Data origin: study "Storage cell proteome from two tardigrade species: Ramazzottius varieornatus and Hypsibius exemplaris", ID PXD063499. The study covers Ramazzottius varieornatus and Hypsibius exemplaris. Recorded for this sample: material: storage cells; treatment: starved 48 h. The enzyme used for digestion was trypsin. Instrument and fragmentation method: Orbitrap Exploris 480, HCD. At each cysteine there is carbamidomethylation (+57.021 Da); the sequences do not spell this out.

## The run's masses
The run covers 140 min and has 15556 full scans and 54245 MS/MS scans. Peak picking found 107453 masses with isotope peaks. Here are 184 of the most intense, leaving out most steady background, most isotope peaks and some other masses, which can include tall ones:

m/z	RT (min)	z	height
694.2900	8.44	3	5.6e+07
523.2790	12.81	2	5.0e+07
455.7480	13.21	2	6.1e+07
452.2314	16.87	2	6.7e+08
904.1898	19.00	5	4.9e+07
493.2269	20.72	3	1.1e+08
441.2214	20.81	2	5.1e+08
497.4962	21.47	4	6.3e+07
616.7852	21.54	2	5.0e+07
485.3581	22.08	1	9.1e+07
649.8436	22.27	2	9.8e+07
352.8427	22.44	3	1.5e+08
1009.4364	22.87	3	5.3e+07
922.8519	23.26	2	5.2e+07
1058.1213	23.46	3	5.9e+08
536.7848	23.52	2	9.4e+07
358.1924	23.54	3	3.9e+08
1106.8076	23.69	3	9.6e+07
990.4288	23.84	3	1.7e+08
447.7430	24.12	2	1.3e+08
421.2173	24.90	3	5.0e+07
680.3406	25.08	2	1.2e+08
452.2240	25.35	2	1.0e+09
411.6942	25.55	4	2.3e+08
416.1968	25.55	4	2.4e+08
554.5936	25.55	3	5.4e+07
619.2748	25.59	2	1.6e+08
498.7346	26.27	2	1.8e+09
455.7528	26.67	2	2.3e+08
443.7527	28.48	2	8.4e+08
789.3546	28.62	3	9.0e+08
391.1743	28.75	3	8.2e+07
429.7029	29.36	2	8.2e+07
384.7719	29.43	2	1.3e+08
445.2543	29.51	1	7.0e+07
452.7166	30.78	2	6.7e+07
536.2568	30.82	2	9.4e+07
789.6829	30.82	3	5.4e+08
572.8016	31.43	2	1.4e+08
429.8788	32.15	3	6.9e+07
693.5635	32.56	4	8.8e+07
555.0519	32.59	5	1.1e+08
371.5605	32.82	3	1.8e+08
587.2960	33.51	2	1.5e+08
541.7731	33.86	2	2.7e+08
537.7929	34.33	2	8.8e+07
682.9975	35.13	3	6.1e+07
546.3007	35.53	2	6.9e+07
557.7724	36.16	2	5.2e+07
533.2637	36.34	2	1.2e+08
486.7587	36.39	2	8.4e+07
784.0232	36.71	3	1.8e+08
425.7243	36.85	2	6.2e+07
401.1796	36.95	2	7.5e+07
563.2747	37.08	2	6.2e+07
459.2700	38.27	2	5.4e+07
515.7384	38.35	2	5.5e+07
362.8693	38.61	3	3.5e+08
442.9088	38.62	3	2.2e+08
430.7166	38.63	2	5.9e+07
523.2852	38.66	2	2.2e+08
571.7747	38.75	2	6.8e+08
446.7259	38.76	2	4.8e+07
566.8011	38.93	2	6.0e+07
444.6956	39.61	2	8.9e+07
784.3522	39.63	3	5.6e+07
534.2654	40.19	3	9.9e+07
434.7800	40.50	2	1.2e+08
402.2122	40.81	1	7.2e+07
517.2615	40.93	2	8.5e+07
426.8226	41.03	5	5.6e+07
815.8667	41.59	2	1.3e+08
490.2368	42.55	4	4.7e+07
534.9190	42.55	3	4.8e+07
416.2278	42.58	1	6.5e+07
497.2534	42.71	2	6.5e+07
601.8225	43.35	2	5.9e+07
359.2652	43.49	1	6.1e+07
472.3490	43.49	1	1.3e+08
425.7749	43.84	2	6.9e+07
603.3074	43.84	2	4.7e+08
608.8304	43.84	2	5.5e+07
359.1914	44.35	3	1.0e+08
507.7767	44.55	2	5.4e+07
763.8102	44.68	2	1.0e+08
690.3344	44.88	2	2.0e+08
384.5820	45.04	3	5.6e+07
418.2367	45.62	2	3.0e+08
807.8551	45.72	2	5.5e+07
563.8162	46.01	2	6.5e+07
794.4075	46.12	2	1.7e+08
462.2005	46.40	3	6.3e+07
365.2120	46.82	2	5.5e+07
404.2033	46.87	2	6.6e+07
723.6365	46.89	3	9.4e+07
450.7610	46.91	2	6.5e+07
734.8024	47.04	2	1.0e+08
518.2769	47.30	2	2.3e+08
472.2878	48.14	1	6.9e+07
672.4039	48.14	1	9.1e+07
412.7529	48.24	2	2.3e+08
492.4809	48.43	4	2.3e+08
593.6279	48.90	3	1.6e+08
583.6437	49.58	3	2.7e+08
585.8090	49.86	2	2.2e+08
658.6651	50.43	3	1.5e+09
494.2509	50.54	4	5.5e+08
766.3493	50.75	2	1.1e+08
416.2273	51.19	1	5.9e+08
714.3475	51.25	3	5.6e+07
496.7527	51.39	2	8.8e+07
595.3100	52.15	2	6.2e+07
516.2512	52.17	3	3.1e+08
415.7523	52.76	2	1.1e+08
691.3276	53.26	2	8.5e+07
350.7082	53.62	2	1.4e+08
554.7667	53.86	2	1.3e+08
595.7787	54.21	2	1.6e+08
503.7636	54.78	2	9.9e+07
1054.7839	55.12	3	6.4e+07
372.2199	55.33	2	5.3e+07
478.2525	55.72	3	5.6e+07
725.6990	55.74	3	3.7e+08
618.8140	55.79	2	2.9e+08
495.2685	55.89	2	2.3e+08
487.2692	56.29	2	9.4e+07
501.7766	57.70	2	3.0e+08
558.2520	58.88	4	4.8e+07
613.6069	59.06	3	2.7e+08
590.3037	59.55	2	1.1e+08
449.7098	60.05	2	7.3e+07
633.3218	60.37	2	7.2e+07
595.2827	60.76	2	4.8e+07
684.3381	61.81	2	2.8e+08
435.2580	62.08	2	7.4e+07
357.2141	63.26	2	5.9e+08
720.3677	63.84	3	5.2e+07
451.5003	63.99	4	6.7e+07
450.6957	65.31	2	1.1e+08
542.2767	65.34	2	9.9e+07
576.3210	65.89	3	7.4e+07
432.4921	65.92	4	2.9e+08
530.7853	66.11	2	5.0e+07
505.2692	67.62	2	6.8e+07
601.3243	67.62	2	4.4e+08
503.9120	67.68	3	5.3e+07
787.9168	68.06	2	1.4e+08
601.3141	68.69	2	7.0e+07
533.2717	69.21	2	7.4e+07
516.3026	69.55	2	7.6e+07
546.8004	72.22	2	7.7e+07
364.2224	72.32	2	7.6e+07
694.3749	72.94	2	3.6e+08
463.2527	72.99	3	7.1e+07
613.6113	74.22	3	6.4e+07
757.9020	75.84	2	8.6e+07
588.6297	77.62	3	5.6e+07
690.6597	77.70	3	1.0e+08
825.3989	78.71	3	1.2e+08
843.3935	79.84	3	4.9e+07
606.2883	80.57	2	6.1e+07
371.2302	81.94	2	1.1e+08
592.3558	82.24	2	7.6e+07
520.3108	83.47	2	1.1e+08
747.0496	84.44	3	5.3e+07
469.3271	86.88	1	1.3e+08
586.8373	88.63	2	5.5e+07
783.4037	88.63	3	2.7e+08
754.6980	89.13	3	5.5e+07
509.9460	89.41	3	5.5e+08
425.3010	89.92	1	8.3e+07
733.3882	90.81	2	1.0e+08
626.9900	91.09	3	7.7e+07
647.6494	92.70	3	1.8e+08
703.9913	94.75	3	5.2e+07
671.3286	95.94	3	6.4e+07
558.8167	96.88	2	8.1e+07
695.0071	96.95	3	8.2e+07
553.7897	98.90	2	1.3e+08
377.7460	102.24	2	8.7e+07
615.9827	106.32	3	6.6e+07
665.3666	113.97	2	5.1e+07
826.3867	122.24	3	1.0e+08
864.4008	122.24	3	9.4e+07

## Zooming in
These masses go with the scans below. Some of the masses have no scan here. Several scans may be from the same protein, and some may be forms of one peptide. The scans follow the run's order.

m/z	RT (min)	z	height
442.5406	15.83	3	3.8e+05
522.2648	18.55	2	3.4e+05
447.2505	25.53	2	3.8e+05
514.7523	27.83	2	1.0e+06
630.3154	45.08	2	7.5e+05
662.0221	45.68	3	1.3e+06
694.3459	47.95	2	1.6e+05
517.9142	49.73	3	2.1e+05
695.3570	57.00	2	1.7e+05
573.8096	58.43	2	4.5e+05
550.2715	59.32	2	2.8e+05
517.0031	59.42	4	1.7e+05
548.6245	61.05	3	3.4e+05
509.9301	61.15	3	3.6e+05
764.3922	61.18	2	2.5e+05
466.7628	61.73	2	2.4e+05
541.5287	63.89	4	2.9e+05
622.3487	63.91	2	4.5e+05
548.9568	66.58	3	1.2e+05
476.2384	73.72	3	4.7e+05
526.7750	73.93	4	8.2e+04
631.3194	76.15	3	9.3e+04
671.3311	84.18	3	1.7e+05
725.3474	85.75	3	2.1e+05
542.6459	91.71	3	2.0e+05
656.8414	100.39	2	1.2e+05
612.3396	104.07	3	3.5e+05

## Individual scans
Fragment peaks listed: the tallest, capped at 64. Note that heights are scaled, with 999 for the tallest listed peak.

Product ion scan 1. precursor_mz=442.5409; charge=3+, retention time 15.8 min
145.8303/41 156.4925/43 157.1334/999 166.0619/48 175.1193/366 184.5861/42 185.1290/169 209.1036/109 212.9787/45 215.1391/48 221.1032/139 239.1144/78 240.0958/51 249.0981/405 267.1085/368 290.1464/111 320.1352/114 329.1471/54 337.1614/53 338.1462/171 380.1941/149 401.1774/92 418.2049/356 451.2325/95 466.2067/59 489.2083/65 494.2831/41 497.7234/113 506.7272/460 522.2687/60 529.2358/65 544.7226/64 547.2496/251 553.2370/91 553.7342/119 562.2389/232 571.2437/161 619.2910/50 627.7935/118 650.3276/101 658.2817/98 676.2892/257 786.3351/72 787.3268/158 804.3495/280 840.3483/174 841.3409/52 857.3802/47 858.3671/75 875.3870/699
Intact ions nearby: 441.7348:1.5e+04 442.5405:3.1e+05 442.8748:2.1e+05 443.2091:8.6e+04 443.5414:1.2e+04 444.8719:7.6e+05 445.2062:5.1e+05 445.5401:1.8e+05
Top hit: ALEHAQEEQDR [99%]
From: Paramyosin (RvY_15115-1, A0A1D1VXA4)
Peaks accounted for: [(175.1193, "y1 +R"), (290.1464, "y2 +D"), (418.2049, "y3 +Q"), (547.2496, "y4 +E"), (676.2892, "y5 +E"), (804.3495, "y6 +Q"), (875.3870, "y7 +A"), (506.7272, "y8^2+ +H"), (571.2437, "y9^2+ +E"), (627.7935, "y10^2+ +L"), (185.1290, "b2 +AL"), (451.2325, "b4 +EH"), (522.2687, "b5 +A"), (650.3276, "b6 +Q"), (401.1774, "y3-NH3"), (529.2358, "y4-H2O"), (658.2817, "y5-H2O"), (786.3351, "y6-H2O"), (787.3268, "y6-NH3"), (857.3802, "y7-H2O"), (858.3671, "y7-NH3"), (497.7234, "y8-H2O^2+"), (562.2389, "y9-H2O^2+"), (157.1334, "a2"), (209.1036, "int. HA"), (239.1144, "int. EH-CO"), (249.0981, "int. EH-H2O"), (267.1085, "int. EH"), (320.1352, "int. EHA-H2O"), (329.1471, "int. AQE"), (337.1614, "int. HAQ"), (338.1462, "int. EHA"), (380.1941, "int. LEH"), (466.2067, "int. EHAQ")]

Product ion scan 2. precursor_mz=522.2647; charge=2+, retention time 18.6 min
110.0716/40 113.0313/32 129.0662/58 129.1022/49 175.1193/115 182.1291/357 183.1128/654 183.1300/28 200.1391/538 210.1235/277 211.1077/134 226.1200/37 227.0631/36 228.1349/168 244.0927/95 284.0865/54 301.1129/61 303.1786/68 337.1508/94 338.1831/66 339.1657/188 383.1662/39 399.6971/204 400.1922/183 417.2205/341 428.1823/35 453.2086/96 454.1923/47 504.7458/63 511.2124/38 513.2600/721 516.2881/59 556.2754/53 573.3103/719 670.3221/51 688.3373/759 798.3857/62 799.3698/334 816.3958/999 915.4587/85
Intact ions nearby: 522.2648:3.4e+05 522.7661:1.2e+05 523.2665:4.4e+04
Top hit: QVQDGVNQR [99%]
From: Paramyosin (RvY_15115-1, A0A1D1VXA4)
Peaks accounted for: [(175.1193, "y1 +R"), (303.1786, "y2 +Q"), (417.2205, "y3 +N"), (516.2881, "y4 +V"), (573.3103, "y5 +G"), (688.3373, "y6 +D"), (816.3958, "y7 +Q"), (915.4587, "y8 +V"), (228.1349, "b2 +QV"), (400.1922, "y3-NH3"), (670.3221, "y6-H2O"), (798.3857, "y7-H2O"), (799.3698, "y7-NH3"), (399.6971, "y7-H2O^2+"), (210.1235, "b2-H2O"), (211.1077, "b2-NH3"), (338.1831, "b3-H2O"), (339.1657, "b3-NH3"), (453.2086, "b4-H2O"), (454.1923, "b4-NH3"), (511.2124, "b5-NH3"), (200.1391, "a2"), (513.2600, "precursor-H2O^2+"), (244.0927, "int. QD"), (301.1129, "int. QDG")]

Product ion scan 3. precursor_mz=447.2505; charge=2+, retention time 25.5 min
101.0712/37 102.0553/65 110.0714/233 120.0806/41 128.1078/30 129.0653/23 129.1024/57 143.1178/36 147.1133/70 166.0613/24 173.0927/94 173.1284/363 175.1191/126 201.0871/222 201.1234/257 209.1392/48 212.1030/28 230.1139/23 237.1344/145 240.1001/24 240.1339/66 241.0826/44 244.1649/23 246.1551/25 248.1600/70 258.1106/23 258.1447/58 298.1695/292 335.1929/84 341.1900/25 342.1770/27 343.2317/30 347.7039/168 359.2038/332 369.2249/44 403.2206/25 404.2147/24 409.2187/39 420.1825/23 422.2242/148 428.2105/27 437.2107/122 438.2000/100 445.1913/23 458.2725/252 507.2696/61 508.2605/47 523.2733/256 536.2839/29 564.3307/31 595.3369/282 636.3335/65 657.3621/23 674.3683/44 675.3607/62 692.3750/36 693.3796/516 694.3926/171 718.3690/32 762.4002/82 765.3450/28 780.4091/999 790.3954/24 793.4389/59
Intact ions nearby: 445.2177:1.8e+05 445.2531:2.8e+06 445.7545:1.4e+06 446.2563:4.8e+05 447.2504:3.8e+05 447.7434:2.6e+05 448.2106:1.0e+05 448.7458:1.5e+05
Top hit: ISGITSSTK [99%]
From: Paramyosin (RvY_15115-1, A0A1D1VXA4)
Peaks accounted for: [(147.1133, "y1 +K"), (248.1600, "y2 +T"), (335.1929, "y3 +S"), (422.2242, "y4 +S"), (523.2733, "y5 +T"), (693.3796, "y7 +GI"), (780.4091, "y8 +S"), (201.1234, "b2 +IS"), (258.1447, "b3 +G"), (129.1024, "y1-H2O"), (404.2147, "y4-H2O"), (675.3607, "y7-H2O"), (762.4002, "y8-H2O"), (240.1339, "b3-H2O"), (173.1284, "a2")]

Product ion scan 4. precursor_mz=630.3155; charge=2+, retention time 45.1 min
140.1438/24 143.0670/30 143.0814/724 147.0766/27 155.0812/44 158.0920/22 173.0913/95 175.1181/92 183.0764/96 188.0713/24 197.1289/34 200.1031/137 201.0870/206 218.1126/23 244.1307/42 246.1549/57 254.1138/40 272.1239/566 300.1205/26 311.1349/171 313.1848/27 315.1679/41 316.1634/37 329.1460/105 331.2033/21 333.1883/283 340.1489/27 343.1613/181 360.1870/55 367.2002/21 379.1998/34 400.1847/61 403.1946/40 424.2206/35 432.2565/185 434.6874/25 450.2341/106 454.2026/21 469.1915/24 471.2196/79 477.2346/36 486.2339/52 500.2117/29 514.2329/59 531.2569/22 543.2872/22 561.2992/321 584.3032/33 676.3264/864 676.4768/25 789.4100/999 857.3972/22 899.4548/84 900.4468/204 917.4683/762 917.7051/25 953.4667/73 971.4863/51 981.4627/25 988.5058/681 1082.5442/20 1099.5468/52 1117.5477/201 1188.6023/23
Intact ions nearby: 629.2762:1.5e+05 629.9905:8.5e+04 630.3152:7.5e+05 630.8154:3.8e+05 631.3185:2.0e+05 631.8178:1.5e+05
Top hit: AAEAQLDEVSAR [99%]
From: Paramyosin (RvY_15115-1, A0A1D1VXA4)
Peaks accounted for: [(175.1181, "y1 +R"), (246.1549, "y2 +A"), (333.1883, "y3 +S"), (432.2565, "y4 +V"), (561.2992, "y5 +E"), (676.3264, "y6 +D"), (789.4100, "y7 +L"), (917.4683, "y8 +Q"), (988.5058, "y9 +A"), (1117.5477, "y10 +E"), (143.0814, "b2 +AA"), (272.1239, "b3 +E"), (343.1613, "b4 +A"), (471.2196, "b5 +Q"), (584.3032, "b6 +L"), (158.0920, "y1-NH3"), (316.1634, "y3-NH3"), (543.2872, "y5-H2O"), (899.4548, "y8-H2O"), (900.4468, "y8-NH3"), (450.2341, "y8-H2O^2+"), (971.4863, "y9-NH3"), (1099.5468, "y10-H2O"), (254.1138, "b3-H2O"), (244.1307, "a3"), (315.1679, "a4"), (173.0913, "int. AE-CO"), (183.0764, "int. AE-H2O"), (200.1031, "int. AQ"), (201.0870, "int. AE"), (311.1349, "int. EAQ-H2O"), (313.1848, "int. AQL"), (329.1460, "int. EAQ"), (400.1847, "int. AEAQ")]

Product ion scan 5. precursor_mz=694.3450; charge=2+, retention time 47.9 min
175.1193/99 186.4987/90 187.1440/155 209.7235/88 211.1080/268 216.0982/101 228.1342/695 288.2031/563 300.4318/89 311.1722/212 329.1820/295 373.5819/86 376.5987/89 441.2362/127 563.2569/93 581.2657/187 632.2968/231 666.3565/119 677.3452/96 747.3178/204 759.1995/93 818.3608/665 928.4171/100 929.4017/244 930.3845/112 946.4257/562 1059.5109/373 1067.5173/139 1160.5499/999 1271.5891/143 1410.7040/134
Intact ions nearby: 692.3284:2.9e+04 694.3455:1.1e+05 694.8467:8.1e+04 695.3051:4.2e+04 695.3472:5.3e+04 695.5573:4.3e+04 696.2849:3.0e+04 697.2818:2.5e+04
Top hit: VQTLQADNDDLR [99%]
From: Paramyosin (RvY_15115-1, A0A1D1VXA4)
Peaks accounted for: [(175.1193, "y1 +R"), (288.2031, "y2 +L"), (632.2968, "y5 +NDD"), (747.3178, "y6 +D"), (818.3608, "y7 +A"), (946.4257, "y8 +Q"), (1059.5109, "y9 +L"), (1160.5499, "y10 +T"), (228.1342, "b2 +VQ"), (329.1820, "b3 +T"), (928.4171, "y8-H2O"), (929.4017, "y8-NH3"), (1271.5891, "y11-NH3"), (211.1080, "b2-NH3"), (311.1722, "b3-H2O")]

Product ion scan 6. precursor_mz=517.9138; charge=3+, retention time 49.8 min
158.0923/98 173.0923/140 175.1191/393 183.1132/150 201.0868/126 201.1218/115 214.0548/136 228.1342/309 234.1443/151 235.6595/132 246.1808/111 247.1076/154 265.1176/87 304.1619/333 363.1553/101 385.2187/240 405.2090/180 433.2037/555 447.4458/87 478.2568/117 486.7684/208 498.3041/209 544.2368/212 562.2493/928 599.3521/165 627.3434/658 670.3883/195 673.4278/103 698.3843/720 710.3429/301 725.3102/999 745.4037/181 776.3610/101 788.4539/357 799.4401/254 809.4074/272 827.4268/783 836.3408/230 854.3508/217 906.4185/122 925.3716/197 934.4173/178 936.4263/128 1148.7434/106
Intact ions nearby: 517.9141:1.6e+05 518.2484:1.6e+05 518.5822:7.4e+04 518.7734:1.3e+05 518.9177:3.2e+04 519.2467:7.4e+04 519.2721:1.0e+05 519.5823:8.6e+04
Top hit: IRDIEAEYEEER [99%]
From: Paramyosin (RvY_15115-1, A0A1D1VXA4)
Peaks accounted for: [(175.1191, "y1 +R"), (304.1619, "y2 +E"), (433.2037, "y3 +E"), (562.2493, "y4 +E"), (725.3102, "y5 +Y"), (363.1553, "y5^2+"), (854.3508, "y6 +E"), (385.2187, "b3 +IRD"), (498.3041, "b4 +I"), (627.3434, "b5 +E"), (698.3843, "b6 +A"), (827.4268, "b7 +E"), (158.0923, "y1-NH3"), (544.2368, "y4-H2O"), (836.3408, "y6-H2O"), (809.4074, "b7-H2O"), (405.2090, "b7-H2O^2+"), (599.3521, "a5"), (670.3883, "a6"), (173.0923, "int. EA-CO"), (201.0868, "int. EA")]

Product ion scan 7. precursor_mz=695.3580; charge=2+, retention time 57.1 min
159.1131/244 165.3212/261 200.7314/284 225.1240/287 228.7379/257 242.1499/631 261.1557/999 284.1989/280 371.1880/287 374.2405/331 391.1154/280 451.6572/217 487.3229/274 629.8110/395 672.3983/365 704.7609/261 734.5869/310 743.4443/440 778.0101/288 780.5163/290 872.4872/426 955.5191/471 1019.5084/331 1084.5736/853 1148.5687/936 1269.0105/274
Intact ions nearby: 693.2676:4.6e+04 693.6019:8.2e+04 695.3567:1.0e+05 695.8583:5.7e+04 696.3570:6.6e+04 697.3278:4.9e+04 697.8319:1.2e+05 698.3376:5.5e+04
Top hit: LQEM(ox)EANALIGGK [99%]
From: Paramyosin (RvY_15115-1, A0A1D1VXA4)
Peaks accounted for: [(261.1557, "y3 +GGK"), (374.2405, "y4 +I"), (487.3229, "y5 +L"), (672.3983, "y7 +NA"), (743.4443, "y8 +A"), (872.4872, "y9 +E"), (1019.5084, "y10 +M(ox)"), (1148.5687, "y11 +E"), (242.1499, "b2 +LQ"), (371.1880, "b3 +E"), (955.5191, "y10-CH4SO"), (629.8110, "y12-H2O^2+"), (225.1240, "b2-NH3"), (284.1989, "int. LIG")]

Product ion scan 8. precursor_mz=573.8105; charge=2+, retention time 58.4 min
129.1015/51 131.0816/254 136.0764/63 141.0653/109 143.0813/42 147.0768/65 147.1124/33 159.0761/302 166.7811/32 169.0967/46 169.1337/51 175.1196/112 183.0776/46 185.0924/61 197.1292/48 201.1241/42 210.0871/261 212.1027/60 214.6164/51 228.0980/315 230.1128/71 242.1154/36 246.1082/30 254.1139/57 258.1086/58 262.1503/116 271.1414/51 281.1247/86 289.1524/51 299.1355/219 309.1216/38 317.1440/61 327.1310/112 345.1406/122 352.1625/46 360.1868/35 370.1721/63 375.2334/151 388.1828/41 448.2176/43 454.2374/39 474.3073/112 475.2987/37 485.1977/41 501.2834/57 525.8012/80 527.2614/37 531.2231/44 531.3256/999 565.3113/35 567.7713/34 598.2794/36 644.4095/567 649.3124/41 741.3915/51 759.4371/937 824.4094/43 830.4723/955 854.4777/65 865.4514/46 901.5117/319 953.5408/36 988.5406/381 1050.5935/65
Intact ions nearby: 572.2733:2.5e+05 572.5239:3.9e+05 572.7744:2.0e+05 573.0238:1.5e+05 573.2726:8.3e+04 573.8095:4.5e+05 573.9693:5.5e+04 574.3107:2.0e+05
Top hit: GTSAADIGVLSR [99%]
From: Paramyosin (RvY_15115-1, A0A1D1VXA4)
Peaks accounted for: [(175.1196, "y1 +R"), (262.1503, "y2 +S"), (375.2334, "y3 +L"), (474.3073, "y4 +V"), (531.3256, "y5 +G"), (644.4095, "y6 +I"), (759.4371, "y7 +D"), (830.4723, "y8 +A"), (901.5117, "y9 +A"), (988.5406, "y10 +S"), (159.0761, "b2 +GT"), (246.1082, "b3 +S"), (317.1440, "b4 +A"), (388.1828, "b5 +A"), (141.0653, "b2-H2O"), (228.0980, "b3-H2O"), (299.1355, "b4-H2O"), (370.1721, "b5-H2O"), (485.1977, "b6-H2O"), (598.2794, "b7-H2O"), (131.0816, "a2"), (289.1524, "a4"), (360.1868, "a5"), (143.0813, "int. AA"), (201.1241, "int. LS"), (212.1027, "int. SAA-H2O"), (230.1128, "int. SAA"), (258.1086, "int. AAD"), (345.1406, "int. SAAD")]

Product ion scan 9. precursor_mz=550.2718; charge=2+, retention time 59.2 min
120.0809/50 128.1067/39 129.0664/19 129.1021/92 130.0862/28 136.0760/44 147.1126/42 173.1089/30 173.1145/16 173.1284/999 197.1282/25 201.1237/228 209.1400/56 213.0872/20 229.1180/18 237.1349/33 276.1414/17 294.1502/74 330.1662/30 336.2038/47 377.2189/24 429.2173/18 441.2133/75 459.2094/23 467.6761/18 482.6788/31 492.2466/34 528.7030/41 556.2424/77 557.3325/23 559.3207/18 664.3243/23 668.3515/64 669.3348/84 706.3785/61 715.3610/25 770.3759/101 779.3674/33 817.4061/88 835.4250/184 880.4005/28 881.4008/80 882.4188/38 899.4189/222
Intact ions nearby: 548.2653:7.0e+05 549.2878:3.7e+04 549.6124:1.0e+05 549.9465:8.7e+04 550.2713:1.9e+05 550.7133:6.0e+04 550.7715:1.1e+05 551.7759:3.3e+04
Top hit: TVETLDFM(ox)K [99%]
From: Paramyosin (RvY_15115-1, A0A1D1VXA4)
Peaks accounted for: [(147.1126, "y1 +K"), (294.1502, "y2 +M(ox)"), (441.2133, "y3 +F"), (556.2424, "y4 +D"), (669.3348, "y5 +L"), (770.3759, "y6 +T"), (899.4189, "y7 +E"), (201.1237, "b2 +TV"), (330.1662, "b3 +E"), (129.1021, "y1-H2O"), (130.0862, "y1-NH3"), (377.2189, "y3-CH4SO"), (492.2466, "y4-CH4SO"), (706.3785, "y6-CH4SO"), (835.4250, "y7-CH4SO"), (881.4008, "y7-H2O"), (173.1284, "a2"), (229.1180, "int. VE"), (459.2094, "int. ETLD"), (120.0809, "F immonium")]

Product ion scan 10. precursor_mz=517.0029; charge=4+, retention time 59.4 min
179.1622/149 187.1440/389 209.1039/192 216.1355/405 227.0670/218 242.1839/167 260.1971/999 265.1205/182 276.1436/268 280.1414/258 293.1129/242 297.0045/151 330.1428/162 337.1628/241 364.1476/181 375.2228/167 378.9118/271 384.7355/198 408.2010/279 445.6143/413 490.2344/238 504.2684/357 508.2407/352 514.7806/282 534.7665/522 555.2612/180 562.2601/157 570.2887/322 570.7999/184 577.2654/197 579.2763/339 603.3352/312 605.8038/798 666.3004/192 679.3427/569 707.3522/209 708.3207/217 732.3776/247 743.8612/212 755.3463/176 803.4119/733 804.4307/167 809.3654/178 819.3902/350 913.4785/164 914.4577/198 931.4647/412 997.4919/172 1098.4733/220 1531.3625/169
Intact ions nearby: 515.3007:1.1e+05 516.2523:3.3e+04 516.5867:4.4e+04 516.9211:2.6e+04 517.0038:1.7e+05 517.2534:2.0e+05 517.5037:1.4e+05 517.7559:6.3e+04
Top hit: SKYEAEFAAHQAEVEDLK [99%]
From: Paramyosin (RvY_15115-1, A0A1D1VXA4)
Peaks accounted for: [(260.1971, "y2 +LK"), (375.2228, "y3 +D"), (504.2684, "y4 +E"), (603.3352, "y5 +V"), (732.3776, "y6 +E"), (803.4119, "y7 +A"), (931.4647, "y8 +Q"), (534.7665, "y9^2+ +H"), (570.2887, "y10^2+ +A"), (605.8038, "y11^2+ +A"), (679.3427, "y12^2+ +F"), (743.8612, "y13^2+ +E"), (216.1355, "b2 +SK"), (508.2407, "b4 +YE"), (579.2763, "b5 +A"), (708.3207, "b6 +E"), (914.4577, "y8-NH3"), (490.2344, "b4-H2O"), (209.1039, "int. AH"), (265.1205, "int. YE-CO"), (280.1414, "int. AAH"), (293.1129, "int. YE"), (337.1628, "int. AHQ"), (364.1476, "int. YEA"), (408.2010, "int. AAHQ")]

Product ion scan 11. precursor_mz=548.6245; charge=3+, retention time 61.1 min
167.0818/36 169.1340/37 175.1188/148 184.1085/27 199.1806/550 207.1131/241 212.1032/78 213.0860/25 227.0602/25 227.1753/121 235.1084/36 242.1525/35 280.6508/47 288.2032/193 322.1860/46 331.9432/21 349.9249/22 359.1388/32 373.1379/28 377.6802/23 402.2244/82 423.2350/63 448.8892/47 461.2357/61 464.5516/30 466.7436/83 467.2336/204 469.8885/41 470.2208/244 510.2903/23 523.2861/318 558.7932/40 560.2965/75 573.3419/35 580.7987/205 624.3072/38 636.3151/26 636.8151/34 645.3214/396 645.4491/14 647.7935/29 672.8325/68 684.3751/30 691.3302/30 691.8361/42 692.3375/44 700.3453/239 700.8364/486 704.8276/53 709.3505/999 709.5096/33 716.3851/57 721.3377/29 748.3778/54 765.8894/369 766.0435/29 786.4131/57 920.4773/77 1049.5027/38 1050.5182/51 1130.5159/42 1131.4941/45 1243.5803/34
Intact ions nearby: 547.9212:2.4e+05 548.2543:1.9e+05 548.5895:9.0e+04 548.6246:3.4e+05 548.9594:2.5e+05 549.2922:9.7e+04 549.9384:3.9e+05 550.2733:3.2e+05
Top hit: LLQEDLETERELR [99%]
From: Paramyosin (RvY_15115-1, A0A1D1VXA4)
Peaks accounted for: [(175.1188, "y1 +R"), (288.2032, "y2 +L"), (573.3419, "y4 +RE"), (402.2244, "y6^2+ +TE"), (466.7436, "y7^2+ +E"), (523.2861, "y8^2+ +L"), (580.7987, "y9^2+ +D"), (645.3214, "y10^2+ +E"), (709.3505, "y11^2+ +Q"), (765.8894, "y12^2+ +L"), (227.1753, "b2 +LL"), (684.3751, "y5-H2O"), (786.4131, "y6-NH3"), (636.3151, "y10-H2O^2+"), (700.3453, "y11-H2O^2+"), (700.8364, "y11-NH3^2+"), (199.1806, "a2"), (373.1379, "int. QED"), (636.8151, "y10-H2O^2+ 13C")]
Likely co-fragmented peptide: AYPNM(ox)EGFGVHTFR, 3+, precursor 547.92. Ions: b2 235.1084, y2 322.1860, y3 423.2350, y4 560.2965, y6 716.3851, y8 920.4773

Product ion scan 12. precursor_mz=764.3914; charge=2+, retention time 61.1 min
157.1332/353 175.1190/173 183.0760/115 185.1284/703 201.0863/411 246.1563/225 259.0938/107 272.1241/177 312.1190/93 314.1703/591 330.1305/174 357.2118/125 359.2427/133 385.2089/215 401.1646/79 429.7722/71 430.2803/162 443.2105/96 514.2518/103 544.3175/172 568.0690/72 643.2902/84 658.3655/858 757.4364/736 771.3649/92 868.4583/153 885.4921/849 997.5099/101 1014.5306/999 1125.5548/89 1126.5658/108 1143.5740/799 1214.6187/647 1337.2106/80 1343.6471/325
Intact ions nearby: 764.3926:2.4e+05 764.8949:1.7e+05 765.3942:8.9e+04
Top hit: LAEAEEQVNNALAR [99%]
From: Paramyosin (RvY_15115-1, A0A1D1VXA4)
Peaks accounted for: [(175.1190, "y1 +R"), (246.1563, "y2 +A"), (359.2427, "y3 +L"), (430.2803, "y4 +A"), (544.3175, "y5 +N"), (658.3655, "y6 +N"), (757.4364, "y7 +V"), (885.4921, "y8 +Q"), (1014.5306, "y9 +E"), (1143.5740, "y10 +E"), (1214.6187, "y11 +A"), (1343.6471, "y12 +E"), (185.1284, "b2 +LA"), (314.1703, "b3 +E"), (385.2089, "b4 +A"), (514.2518, "b5 +E"), (643.2902, "b6 +E"), (771.3649, "b7 +Q"), (868.4583, "y8-NH3"), (997.5099, "y9-NH3"), (1125.5548, "y10-H2O"), (1126.5658, "y10-NH3"), (157.1332, "a2"), (357.2118, "a4"), (183.0760, "int. AE-H2O"), (201.0863, "int. AE"), (259.0938, "int. EE"), (272.1241, "int. AEA"), (312.1190, "int. EAE-H2O"), (330.1305, "int. EAE"), (401.1646, "int. AEAE")]

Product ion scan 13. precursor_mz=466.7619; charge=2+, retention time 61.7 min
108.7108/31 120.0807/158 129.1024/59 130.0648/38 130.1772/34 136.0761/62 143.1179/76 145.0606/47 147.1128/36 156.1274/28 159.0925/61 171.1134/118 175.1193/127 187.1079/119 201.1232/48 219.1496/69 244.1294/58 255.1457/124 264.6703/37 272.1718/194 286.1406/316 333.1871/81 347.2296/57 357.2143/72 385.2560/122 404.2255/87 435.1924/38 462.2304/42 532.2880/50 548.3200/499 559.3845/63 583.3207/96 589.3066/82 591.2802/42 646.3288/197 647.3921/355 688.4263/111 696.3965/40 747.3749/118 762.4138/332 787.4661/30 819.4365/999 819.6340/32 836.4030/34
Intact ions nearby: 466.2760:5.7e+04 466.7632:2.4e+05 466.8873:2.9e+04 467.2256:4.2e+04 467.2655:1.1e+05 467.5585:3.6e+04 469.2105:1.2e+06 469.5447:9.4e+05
Top hit: IGDVYIPR [99%]
From: RRM domain-containing protein (RvY_16653-1, A0A1D1W3K0)
Peaks accounted for: [(175.1193, "y1 +R"), (272.1718, "y2 +P"), (385.2560, "y3 +I"), (548.3200, "y4 +Y"), (647.3921, "y5 +V"), (762.4138, "y6 +D"), (819.4365, "y7 +G"), (171.1134, "b2 +IG"), (286.1406, "b3 +D"), (255.1457, "y2-NH3"), (143.1179, "a2"), (136.0761, "Y immonium")]

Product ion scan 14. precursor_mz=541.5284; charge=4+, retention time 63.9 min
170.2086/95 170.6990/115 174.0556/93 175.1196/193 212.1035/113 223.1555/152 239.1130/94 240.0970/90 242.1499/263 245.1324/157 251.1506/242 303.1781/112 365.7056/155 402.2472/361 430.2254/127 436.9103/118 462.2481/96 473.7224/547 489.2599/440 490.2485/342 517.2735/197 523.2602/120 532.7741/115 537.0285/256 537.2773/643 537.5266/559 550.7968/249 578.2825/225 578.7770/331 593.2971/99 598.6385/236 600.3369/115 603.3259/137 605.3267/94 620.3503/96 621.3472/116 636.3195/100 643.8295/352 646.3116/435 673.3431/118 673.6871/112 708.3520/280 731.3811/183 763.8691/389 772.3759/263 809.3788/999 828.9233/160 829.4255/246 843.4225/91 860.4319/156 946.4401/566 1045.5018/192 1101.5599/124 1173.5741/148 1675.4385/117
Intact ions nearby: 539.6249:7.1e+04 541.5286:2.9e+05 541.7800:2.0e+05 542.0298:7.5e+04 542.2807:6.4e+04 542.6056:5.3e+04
Top hit: QQLHIQELQVHYEDVQR [99%]
From: Paramyosin (RvY_15115-1, A0A1D1VXA4)
Peaks accounted for: [(175.1196, "y1 +R"), (303.1781, "y2 +Q"), (402.2472, "y3 +V"), (517.2735, "y4 +D"), (646.3116, "y5 +E"), (809.3788, "y6 +Y"), (946.4401, "y7 +H"), (473.7224, "y7^2+"), (1045.5018, "y8 +V"), (523.2602, "y8^2+"), (1173.5741, "y9 +Q"), (643.8295, "y10^2+ +L"), (708.3520, "y11^2+ +E"), (772.3759, "y12^2+ +Q"), (828.9233, "y13^2+ +I"), (598.6385, "y14^3+ +H"), (620.3503, "b5"), (578.2825, "y9-H2O^2+"), (578.7770, "y9-NH3^2+"), (763.8691, "y12-NH3^2+"), (239.1130, "b2-H2O"), (240.0970, "b2-NH3"), (489.2599, "b4-H2O"), (490.2485, "b4-NH3"), (245.1324, "b4-H2O^2+"), (603.3259, "b5-NH3"), (731.3811, "b6-NH3"), (365.7056, "b6-H2O^2+"), (860.4319, "b7-NH3"), (430.2254, "b7-H2O^2+"), (1101.5599, "b9-NH3"), (550.7968, "b9-H2O^2+"), (600.3369, "b10-H2O^2+"), (537.0285, "precursor-H2O^4+"), (537.2773, "precursor-NH3^4+"), (223.1555, "int. LH-CO"), (242.1499, "int. QL"), (251.1506, "int. LH"), (537.5266, "precursor-NH3^4+ 13C"), (829.4255, "y13^2+ 13C")]

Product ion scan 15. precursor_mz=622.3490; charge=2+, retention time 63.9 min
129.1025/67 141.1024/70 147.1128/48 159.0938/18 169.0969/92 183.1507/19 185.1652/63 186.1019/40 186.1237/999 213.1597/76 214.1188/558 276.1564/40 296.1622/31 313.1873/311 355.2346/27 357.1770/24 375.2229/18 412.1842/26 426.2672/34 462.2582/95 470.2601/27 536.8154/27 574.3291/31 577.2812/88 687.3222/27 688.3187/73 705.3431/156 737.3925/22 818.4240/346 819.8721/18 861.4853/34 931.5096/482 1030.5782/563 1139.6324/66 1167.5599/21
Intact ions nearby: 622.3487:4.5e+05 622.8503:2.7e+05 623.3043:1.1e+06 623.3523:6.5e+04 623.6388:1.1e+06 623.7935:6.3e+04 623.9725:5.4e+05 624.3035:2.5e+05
Top hit: NVVLLQDSVEK [99%]
From: Paramyosin (RvY_15115-1, A0A1D1VXA4)
Peaks accounted for: [(147.1128, "y1 +K"), (276.1564, "y2 +E"), (375.2229, "y3 +V"), (462.2582, "y4 +S"), (577.2812, "y5 +D"), (705.3431, "y6 +Q"), (818.4240, "y7 +L"), (931.5096, "y8 +L"), (1030.5782, "y9 +V"), (214.1188, "b2 +NV"), (313.1873, "b3 +V"), (426.2672, "b4 +L"), (129.1025, "y1-H2O"), (687.3222, "y6-H2O"), (688.3187, "y6-NH3"), (296.1622, "b3-NH3"), (186.1237, "a2"), (185.1652, "int. VL-CO"), (213.1597, "int. VL"), (355.2346, "int. LLQ"), (357.1770, "int. LQD"), (470.2601, "int. LLQD")]

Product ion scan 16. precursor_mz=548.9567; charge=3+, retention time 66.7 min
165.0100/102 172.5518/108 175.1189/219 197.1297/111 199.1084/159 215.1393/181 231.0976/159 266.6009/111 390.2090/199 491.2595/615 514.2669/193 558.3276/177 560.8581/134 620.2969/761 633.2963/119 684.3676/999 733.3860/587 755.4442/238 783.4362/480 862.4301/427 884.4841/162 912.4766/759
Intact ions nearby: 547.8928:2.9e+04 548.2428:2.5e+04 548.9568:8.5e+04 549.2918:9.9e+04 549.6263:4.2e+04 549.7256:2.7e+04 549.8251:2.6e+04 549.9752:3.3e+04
Top hit: RIDELGVELETSQR [99%]
From: Paramyosin (RvY_15115-1, A0A1D1VXA4)
Peaks accounted for: [(175.1189, "y1 +R"), (390.2090, "y3 +SQ"), (491.2595, "y4 +T"), (620.2969, "y5 +E"), (733.3860, "y6 +L"), (862.4301, "y7 +E"), (514.2669, "b4"), (684.3676, "b6 +LG"), (783.4362, "b7 +V"), (912.4766, "b8 +E"), (755.4442, "a7"), (884.4841, "a8"), (231.0976, "int. ET")]

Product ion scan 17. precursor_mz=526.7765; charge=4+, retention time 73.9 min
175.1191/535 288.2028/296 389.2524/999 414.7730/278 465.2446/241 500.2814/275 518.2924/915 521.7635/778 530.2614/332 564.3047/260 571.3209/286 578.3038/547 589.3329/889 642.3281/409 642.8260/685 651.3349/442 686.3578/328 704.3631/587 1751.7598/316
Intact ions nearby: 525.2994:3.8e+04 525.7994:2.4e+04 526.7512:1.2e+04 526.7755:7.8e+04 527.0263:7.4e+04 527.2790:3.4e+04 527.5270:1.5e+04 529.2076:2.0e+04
Top hit: QHLQTTVHNLEVDAETLR [90%]
From: Paramyosin (RvY_15115-1, A0A1D1VXA4)
Peaks accounted for: [(175.1191, "y1 +R"), (288.2028, "y2 +L"), (389.2524, "y3 +T"), (518.2924, "y4 +E"), (589.3329, "y5 +A"), (704.3631, "y6 +D"), (530.2614, "b9^2+"), (651.3349, "b11^2+ +LE"), (500.2814, "y4-H2O"), (571.3209, "y5-H2O"), (686.3578, "y6-H2O"), (521.7635, "b9-NH3^2+"), (578.3038, "b10-NH3^2+"), (642.3281, "b11-H2O^2+"), (642.8260, "b11-NH3^2+")]

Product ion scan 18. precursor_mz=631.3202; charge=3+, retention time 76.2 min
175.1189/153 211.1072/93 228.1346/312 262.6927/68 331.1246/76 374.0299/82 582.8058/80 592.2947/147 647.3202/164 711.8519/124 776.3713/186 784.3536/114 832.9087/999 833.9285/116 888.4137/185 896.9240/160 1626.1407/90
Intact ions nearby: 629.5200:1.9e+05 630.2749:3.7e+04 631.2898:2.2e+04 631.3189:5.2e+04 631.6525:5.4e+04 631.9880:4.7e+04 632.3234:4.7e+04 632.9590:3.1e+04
Top hit: VQLEEESEFRLEVER [99%]
From: Paramyosin (RvY_15115-1, A0A1D1VXA4)
Peaks accounted for: [(175.1189, "y1 +R"), (582.8058, "y9^2+"), (647.3202, "y10^2+ +E"), (711.8519, "y11^2+ +E"), (776.3713, "y12^2+ +E"), (832.9087, "y13^2+ +L"), (896.9240, "y14^2+ +Q"), (228.1346, "b2 +VQ"), (888.4137, "y14-NH3^2+"), (211.1072, "b2-NH3")]

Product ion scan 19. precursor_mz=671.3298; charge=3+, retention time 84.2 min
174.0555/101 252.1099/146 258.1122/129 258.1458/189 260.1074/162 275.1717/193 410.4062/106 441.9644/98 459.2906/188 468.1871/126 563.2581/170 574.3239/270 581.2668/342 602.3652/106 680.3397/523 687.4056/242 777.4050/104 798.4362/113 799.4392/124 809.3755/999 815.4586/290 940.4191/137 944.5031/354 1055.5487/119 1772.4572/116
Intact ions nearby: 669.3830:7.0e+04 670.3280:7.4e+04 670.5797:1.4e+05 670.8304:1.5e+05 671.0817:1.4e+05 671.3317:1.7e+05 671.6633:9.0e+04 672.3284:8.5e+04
Top hit: HNESLVEMQEQIDALQK [99%]
From: Paramyosin (RvY_15115-1, A0A1D1VXA4)
Peaks accounted for: [(275.1717, "y2 +QK"), (459.2906, "y4 +AL"), (574.3239, "y5 +D"), (687.4056, "y6 +I"), (815.4586, "y7 +Q"), (944.5031, "y8 +E"), (252.1099, "b2 +HN"), (468.1871, "b4 +ES"), (581.2668, "b5 +L"), (680.3397, "b6 +V"), (809.3755, "b7 +E"), (940.4191, "b8 +M"), (258.1458, "y2-NH3"), (798.4362, "y7-NH3"), (1055.5487, "y9-NH3"), (563.2581, "b5-H2O"), (260.1074, "int. MQ")]

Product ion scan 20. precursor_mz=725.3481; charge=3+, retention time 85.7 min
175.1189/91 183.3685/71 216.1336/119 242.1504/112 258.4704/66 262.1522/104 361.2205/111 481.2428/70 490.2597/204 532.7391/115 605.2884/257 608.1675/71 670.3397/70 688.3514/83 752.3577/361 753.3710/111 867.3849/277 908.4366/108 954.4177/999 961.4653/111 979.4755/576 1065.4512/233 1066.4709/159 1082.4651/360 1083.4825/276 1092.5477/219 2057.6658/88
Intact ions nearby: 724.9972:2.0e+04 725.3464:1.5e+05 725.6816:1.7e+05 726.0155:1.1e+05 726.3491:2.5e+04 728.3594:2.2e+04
Top hit: SKIETEYGALQSDFDEVSR [99%]
From: Paramyosin (RvY_15115-1, A0A1D1VXA4)
Peaks accounted for: [(175.1189, "y1 +R"), (262.1522, "y2 +S"), (361.2205, "y3 +V"), (490.2597, "y4 +E"), (605.2884, "y5 +D"), (752.3577, "y6 +F"), (867.3849, "y7 +D"), (954.4177, "y8 +S"), (1082.4651, "y9 +Q"), (216.1336, "b2 +SK"), (688.3514, "b6"), (908.4366, "b8 +YG"), (979.4755, "b9 +A"), (1092.5477, "b10 +L"), (1065.4512, "y9-NH3"), (532.7391, "y9-H2O^2+"), (670.3397, "b6-H2O"), (961.4653, "b9-H2O"), (242.1504, "int. LQ")]

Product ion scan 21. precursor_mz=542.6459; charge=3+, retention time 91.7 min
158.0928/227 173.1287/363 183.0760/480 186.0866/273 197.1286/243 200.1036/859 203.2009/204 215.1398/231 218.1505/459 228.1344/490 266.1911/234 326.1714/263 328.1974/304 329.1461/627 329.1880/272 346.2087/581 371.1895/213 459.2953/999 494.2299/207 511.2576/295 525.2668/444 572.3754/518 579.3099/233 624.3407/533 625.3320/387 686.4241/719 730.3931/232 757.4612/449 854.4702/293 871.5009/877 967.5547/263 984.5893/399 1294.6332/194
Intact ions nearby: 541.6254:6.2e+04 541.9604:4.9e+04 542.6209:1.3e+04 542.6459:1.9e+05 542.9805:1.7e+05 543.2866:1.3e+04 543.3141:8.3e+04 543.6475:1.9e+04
Top hit: AQELTVLNANLLQAK [99%]
From: Paramyosin (RvY_15115-1, A0A1D1VXA4)
Peaks accounted for: [(218.1505, "y2 +AK"), (346.2087, "y3 +Q"), (459.2953, "y4 +L"), (572.3754, "y5 +L"), (686.4241, "y6 +N"), (757.4612, "y7 +A"), (871.5009, "y8 +N"), (984.5893, "y9 +L"), (200.1036, "b2 +AQ"), (329.1461, "b3 +E"), (328.1974, "y3-H2O"), (329.1880, "y3-NH3"), (854.4702, "y8-NH3"), (967.5547, "y9-NH3"), (183.0760, "b2-NH3"), (525.2668, "b5-H2O"), (624.3407, "b6-H2O"), (158.0928, "int. NA-CO"), (186.0866, "int. NA"), (197.1286, "int. LT-H2O"), (215.1398, "int. LT"), (228.1344, "int. LN")]

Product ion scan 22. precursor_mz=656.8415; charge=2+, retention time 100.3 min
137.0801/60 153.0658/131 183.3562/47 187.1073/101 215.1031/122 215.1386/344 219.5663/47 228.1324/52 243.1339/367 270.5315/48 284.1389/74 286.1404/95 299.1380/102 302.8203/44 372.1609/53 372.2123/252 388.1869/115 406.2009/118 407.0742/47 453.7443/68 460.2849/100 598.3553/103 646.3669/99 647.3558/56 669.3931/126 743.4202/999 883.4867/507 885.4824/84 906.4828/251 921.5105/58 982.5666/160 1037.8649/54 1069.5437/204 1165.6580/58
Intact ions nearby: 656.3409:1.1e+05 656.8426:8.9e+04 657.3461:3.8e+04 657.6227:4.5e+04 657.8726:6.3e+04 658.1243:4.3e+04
Top hit: no reliable match

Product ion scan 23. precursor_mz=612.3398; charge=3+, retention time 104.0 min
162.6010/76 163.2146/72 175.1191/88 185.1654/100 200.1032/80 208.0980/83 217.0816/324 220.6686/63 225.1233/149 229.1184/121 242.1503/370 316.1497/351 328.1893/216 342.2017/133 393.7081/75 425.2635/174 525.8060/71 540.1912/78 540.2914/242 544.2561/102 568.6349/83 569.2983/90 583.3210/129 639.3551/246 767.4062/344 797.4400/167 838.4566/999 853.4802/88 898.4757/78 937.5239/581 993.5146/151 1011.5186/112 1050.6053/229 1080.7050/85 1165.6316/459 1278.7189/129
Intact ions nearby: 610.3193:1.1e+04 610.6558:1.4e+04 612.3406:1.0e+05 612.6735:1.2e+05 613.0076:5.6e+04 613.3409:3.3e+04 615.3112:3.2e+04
Top hit: IQSEVIDLVAQVDHLR [99%]
From: Paramyosin (RvY_15115-1, A0A1D1VXA4)
Peaks accounted for: [(175.1191, "y1 +R"), (425.2635, "y3 +HL"), (540.2914, "y4 +D"), (639.3551, "y5 +V"), (767.4062, "y6 +Q"), (838.4566, "y7 +A"), (937.5239, "y8 +V"), (1050.6053, "y9 +L"), (525.8060, "y9^2+"), (1165.6316, "y10 +D"), (583.3210, "y10^2+"), (1278.7189, "y11 +I"), (797.4400, "y14^2+ +SEV"), (242.1503, "b2 +IQ"), (225.1233, "b2-NH3"), (200.1032, "int. AQ"), (217.0816, "int. SE"), (229.1184, "int. EV"), (316.1497, "int. SEV"), (328.1893, "int. VID"), (342.2017, "int. EVI")]

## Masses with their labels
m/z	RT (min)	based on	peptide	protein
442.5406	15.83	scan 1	ALEHAQEEQDR	Paramyosin (A0A1D1VXA4)
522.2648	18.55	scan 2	QVQDGVNQR	Paramyosin (A0A1D1VXA4)
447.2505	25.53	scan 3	ISGITSSTK	Paramyosin (A0A1D1VXA4)
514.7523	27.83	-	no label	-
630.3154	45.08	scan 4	AAEAQLDEVSAR	Paramyosin (A0A1D1VXA4)
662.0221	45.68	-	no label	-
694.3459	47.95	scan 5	VQTLQADNDDLR	Paramyosin (A0A1D1VXA4)
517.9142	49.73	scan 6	IRDIEAEYEEER	Paramyosin (A0A1D1VXA4)
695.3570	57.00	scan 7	LQEM(ox)EANALIGGK	Paramyosin (A0A1D1VXA4)
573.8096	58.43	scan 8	GTSAADIGVLSR	Paramyosin (A0A1D1VXA4)
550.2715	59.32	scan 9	TVETLDFM(ox)K	Paramyosin (A0A1D1VXA4)
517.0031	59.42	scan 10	SKYEAEFAAHQAEVEDLK	Paramyosin (A0A1D1VXA4)
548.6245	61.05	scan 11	LLQEDLETERELR	Paramyosin (A0A1D1VXA4)
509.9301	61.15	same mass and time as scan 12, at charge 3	LAEAEEQVNNALAR	Paramyosin (A0A1D1VXA4)
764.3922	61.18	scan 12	LAEAEEQVNNALAR	Paramyosin (A0A1D1VXA4)
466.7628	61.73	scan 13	IGDVYIPR	RRM domain-containing protein (A0A1D1W3K0)
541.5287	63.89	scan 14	QQLHIQELQVHYEDVQR	Paramyosin (A0A1D1VXA4)
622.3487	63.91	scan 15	NVVLLQDSVEK	Paramyosin (A0A1D1VXA4)
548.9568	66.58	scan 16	RIDELGVELETSQR	Paramyosin (A0A1D1VXA4)
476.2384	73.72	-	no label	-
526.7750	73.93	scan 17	QHLQTTVHNLEVDAETLR	Paramyosin (A0A1D1VXA4)
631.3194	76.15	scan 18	VQLEEESEFRLEVER	Paramyosin (A0A1D1VXA4)
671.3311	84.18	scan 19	HNESLVEMQEQIDALQK	Paramyosin (A0A1D1VXA4)
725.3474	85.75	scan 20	SKIETEYGALQSDFDEVSR	Paramyosin (A0A1D1VXA4)
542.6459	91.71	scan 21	AQELTVLNANLLQAK	Paramyosin (A0A1D1VXA4)
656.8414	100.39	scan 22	no label	-
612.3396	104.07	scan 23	IQSEVIDLVAQVDHLR	Paramyosin (A0A1D1VXA4)

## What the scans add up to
- Scans 1, 2, 3, 4, 5, 6, 7, 8, 9, 10, 11, 12, 14, 15, 16, 17, 18, 19, 20, 21 and 23: 21 peptides of Paramyosin (RvY_15115-1, A0A1D1VXA4). These scans cover residues 9-29, 36-48, 115-131, 143-158, 188-196, 216-224, 246-278, 292-309, 316-329, 378-391, 566-582, 598-609, 621-666, 685-695, 717-729, 739-750 and 780-790 of its 874 residues.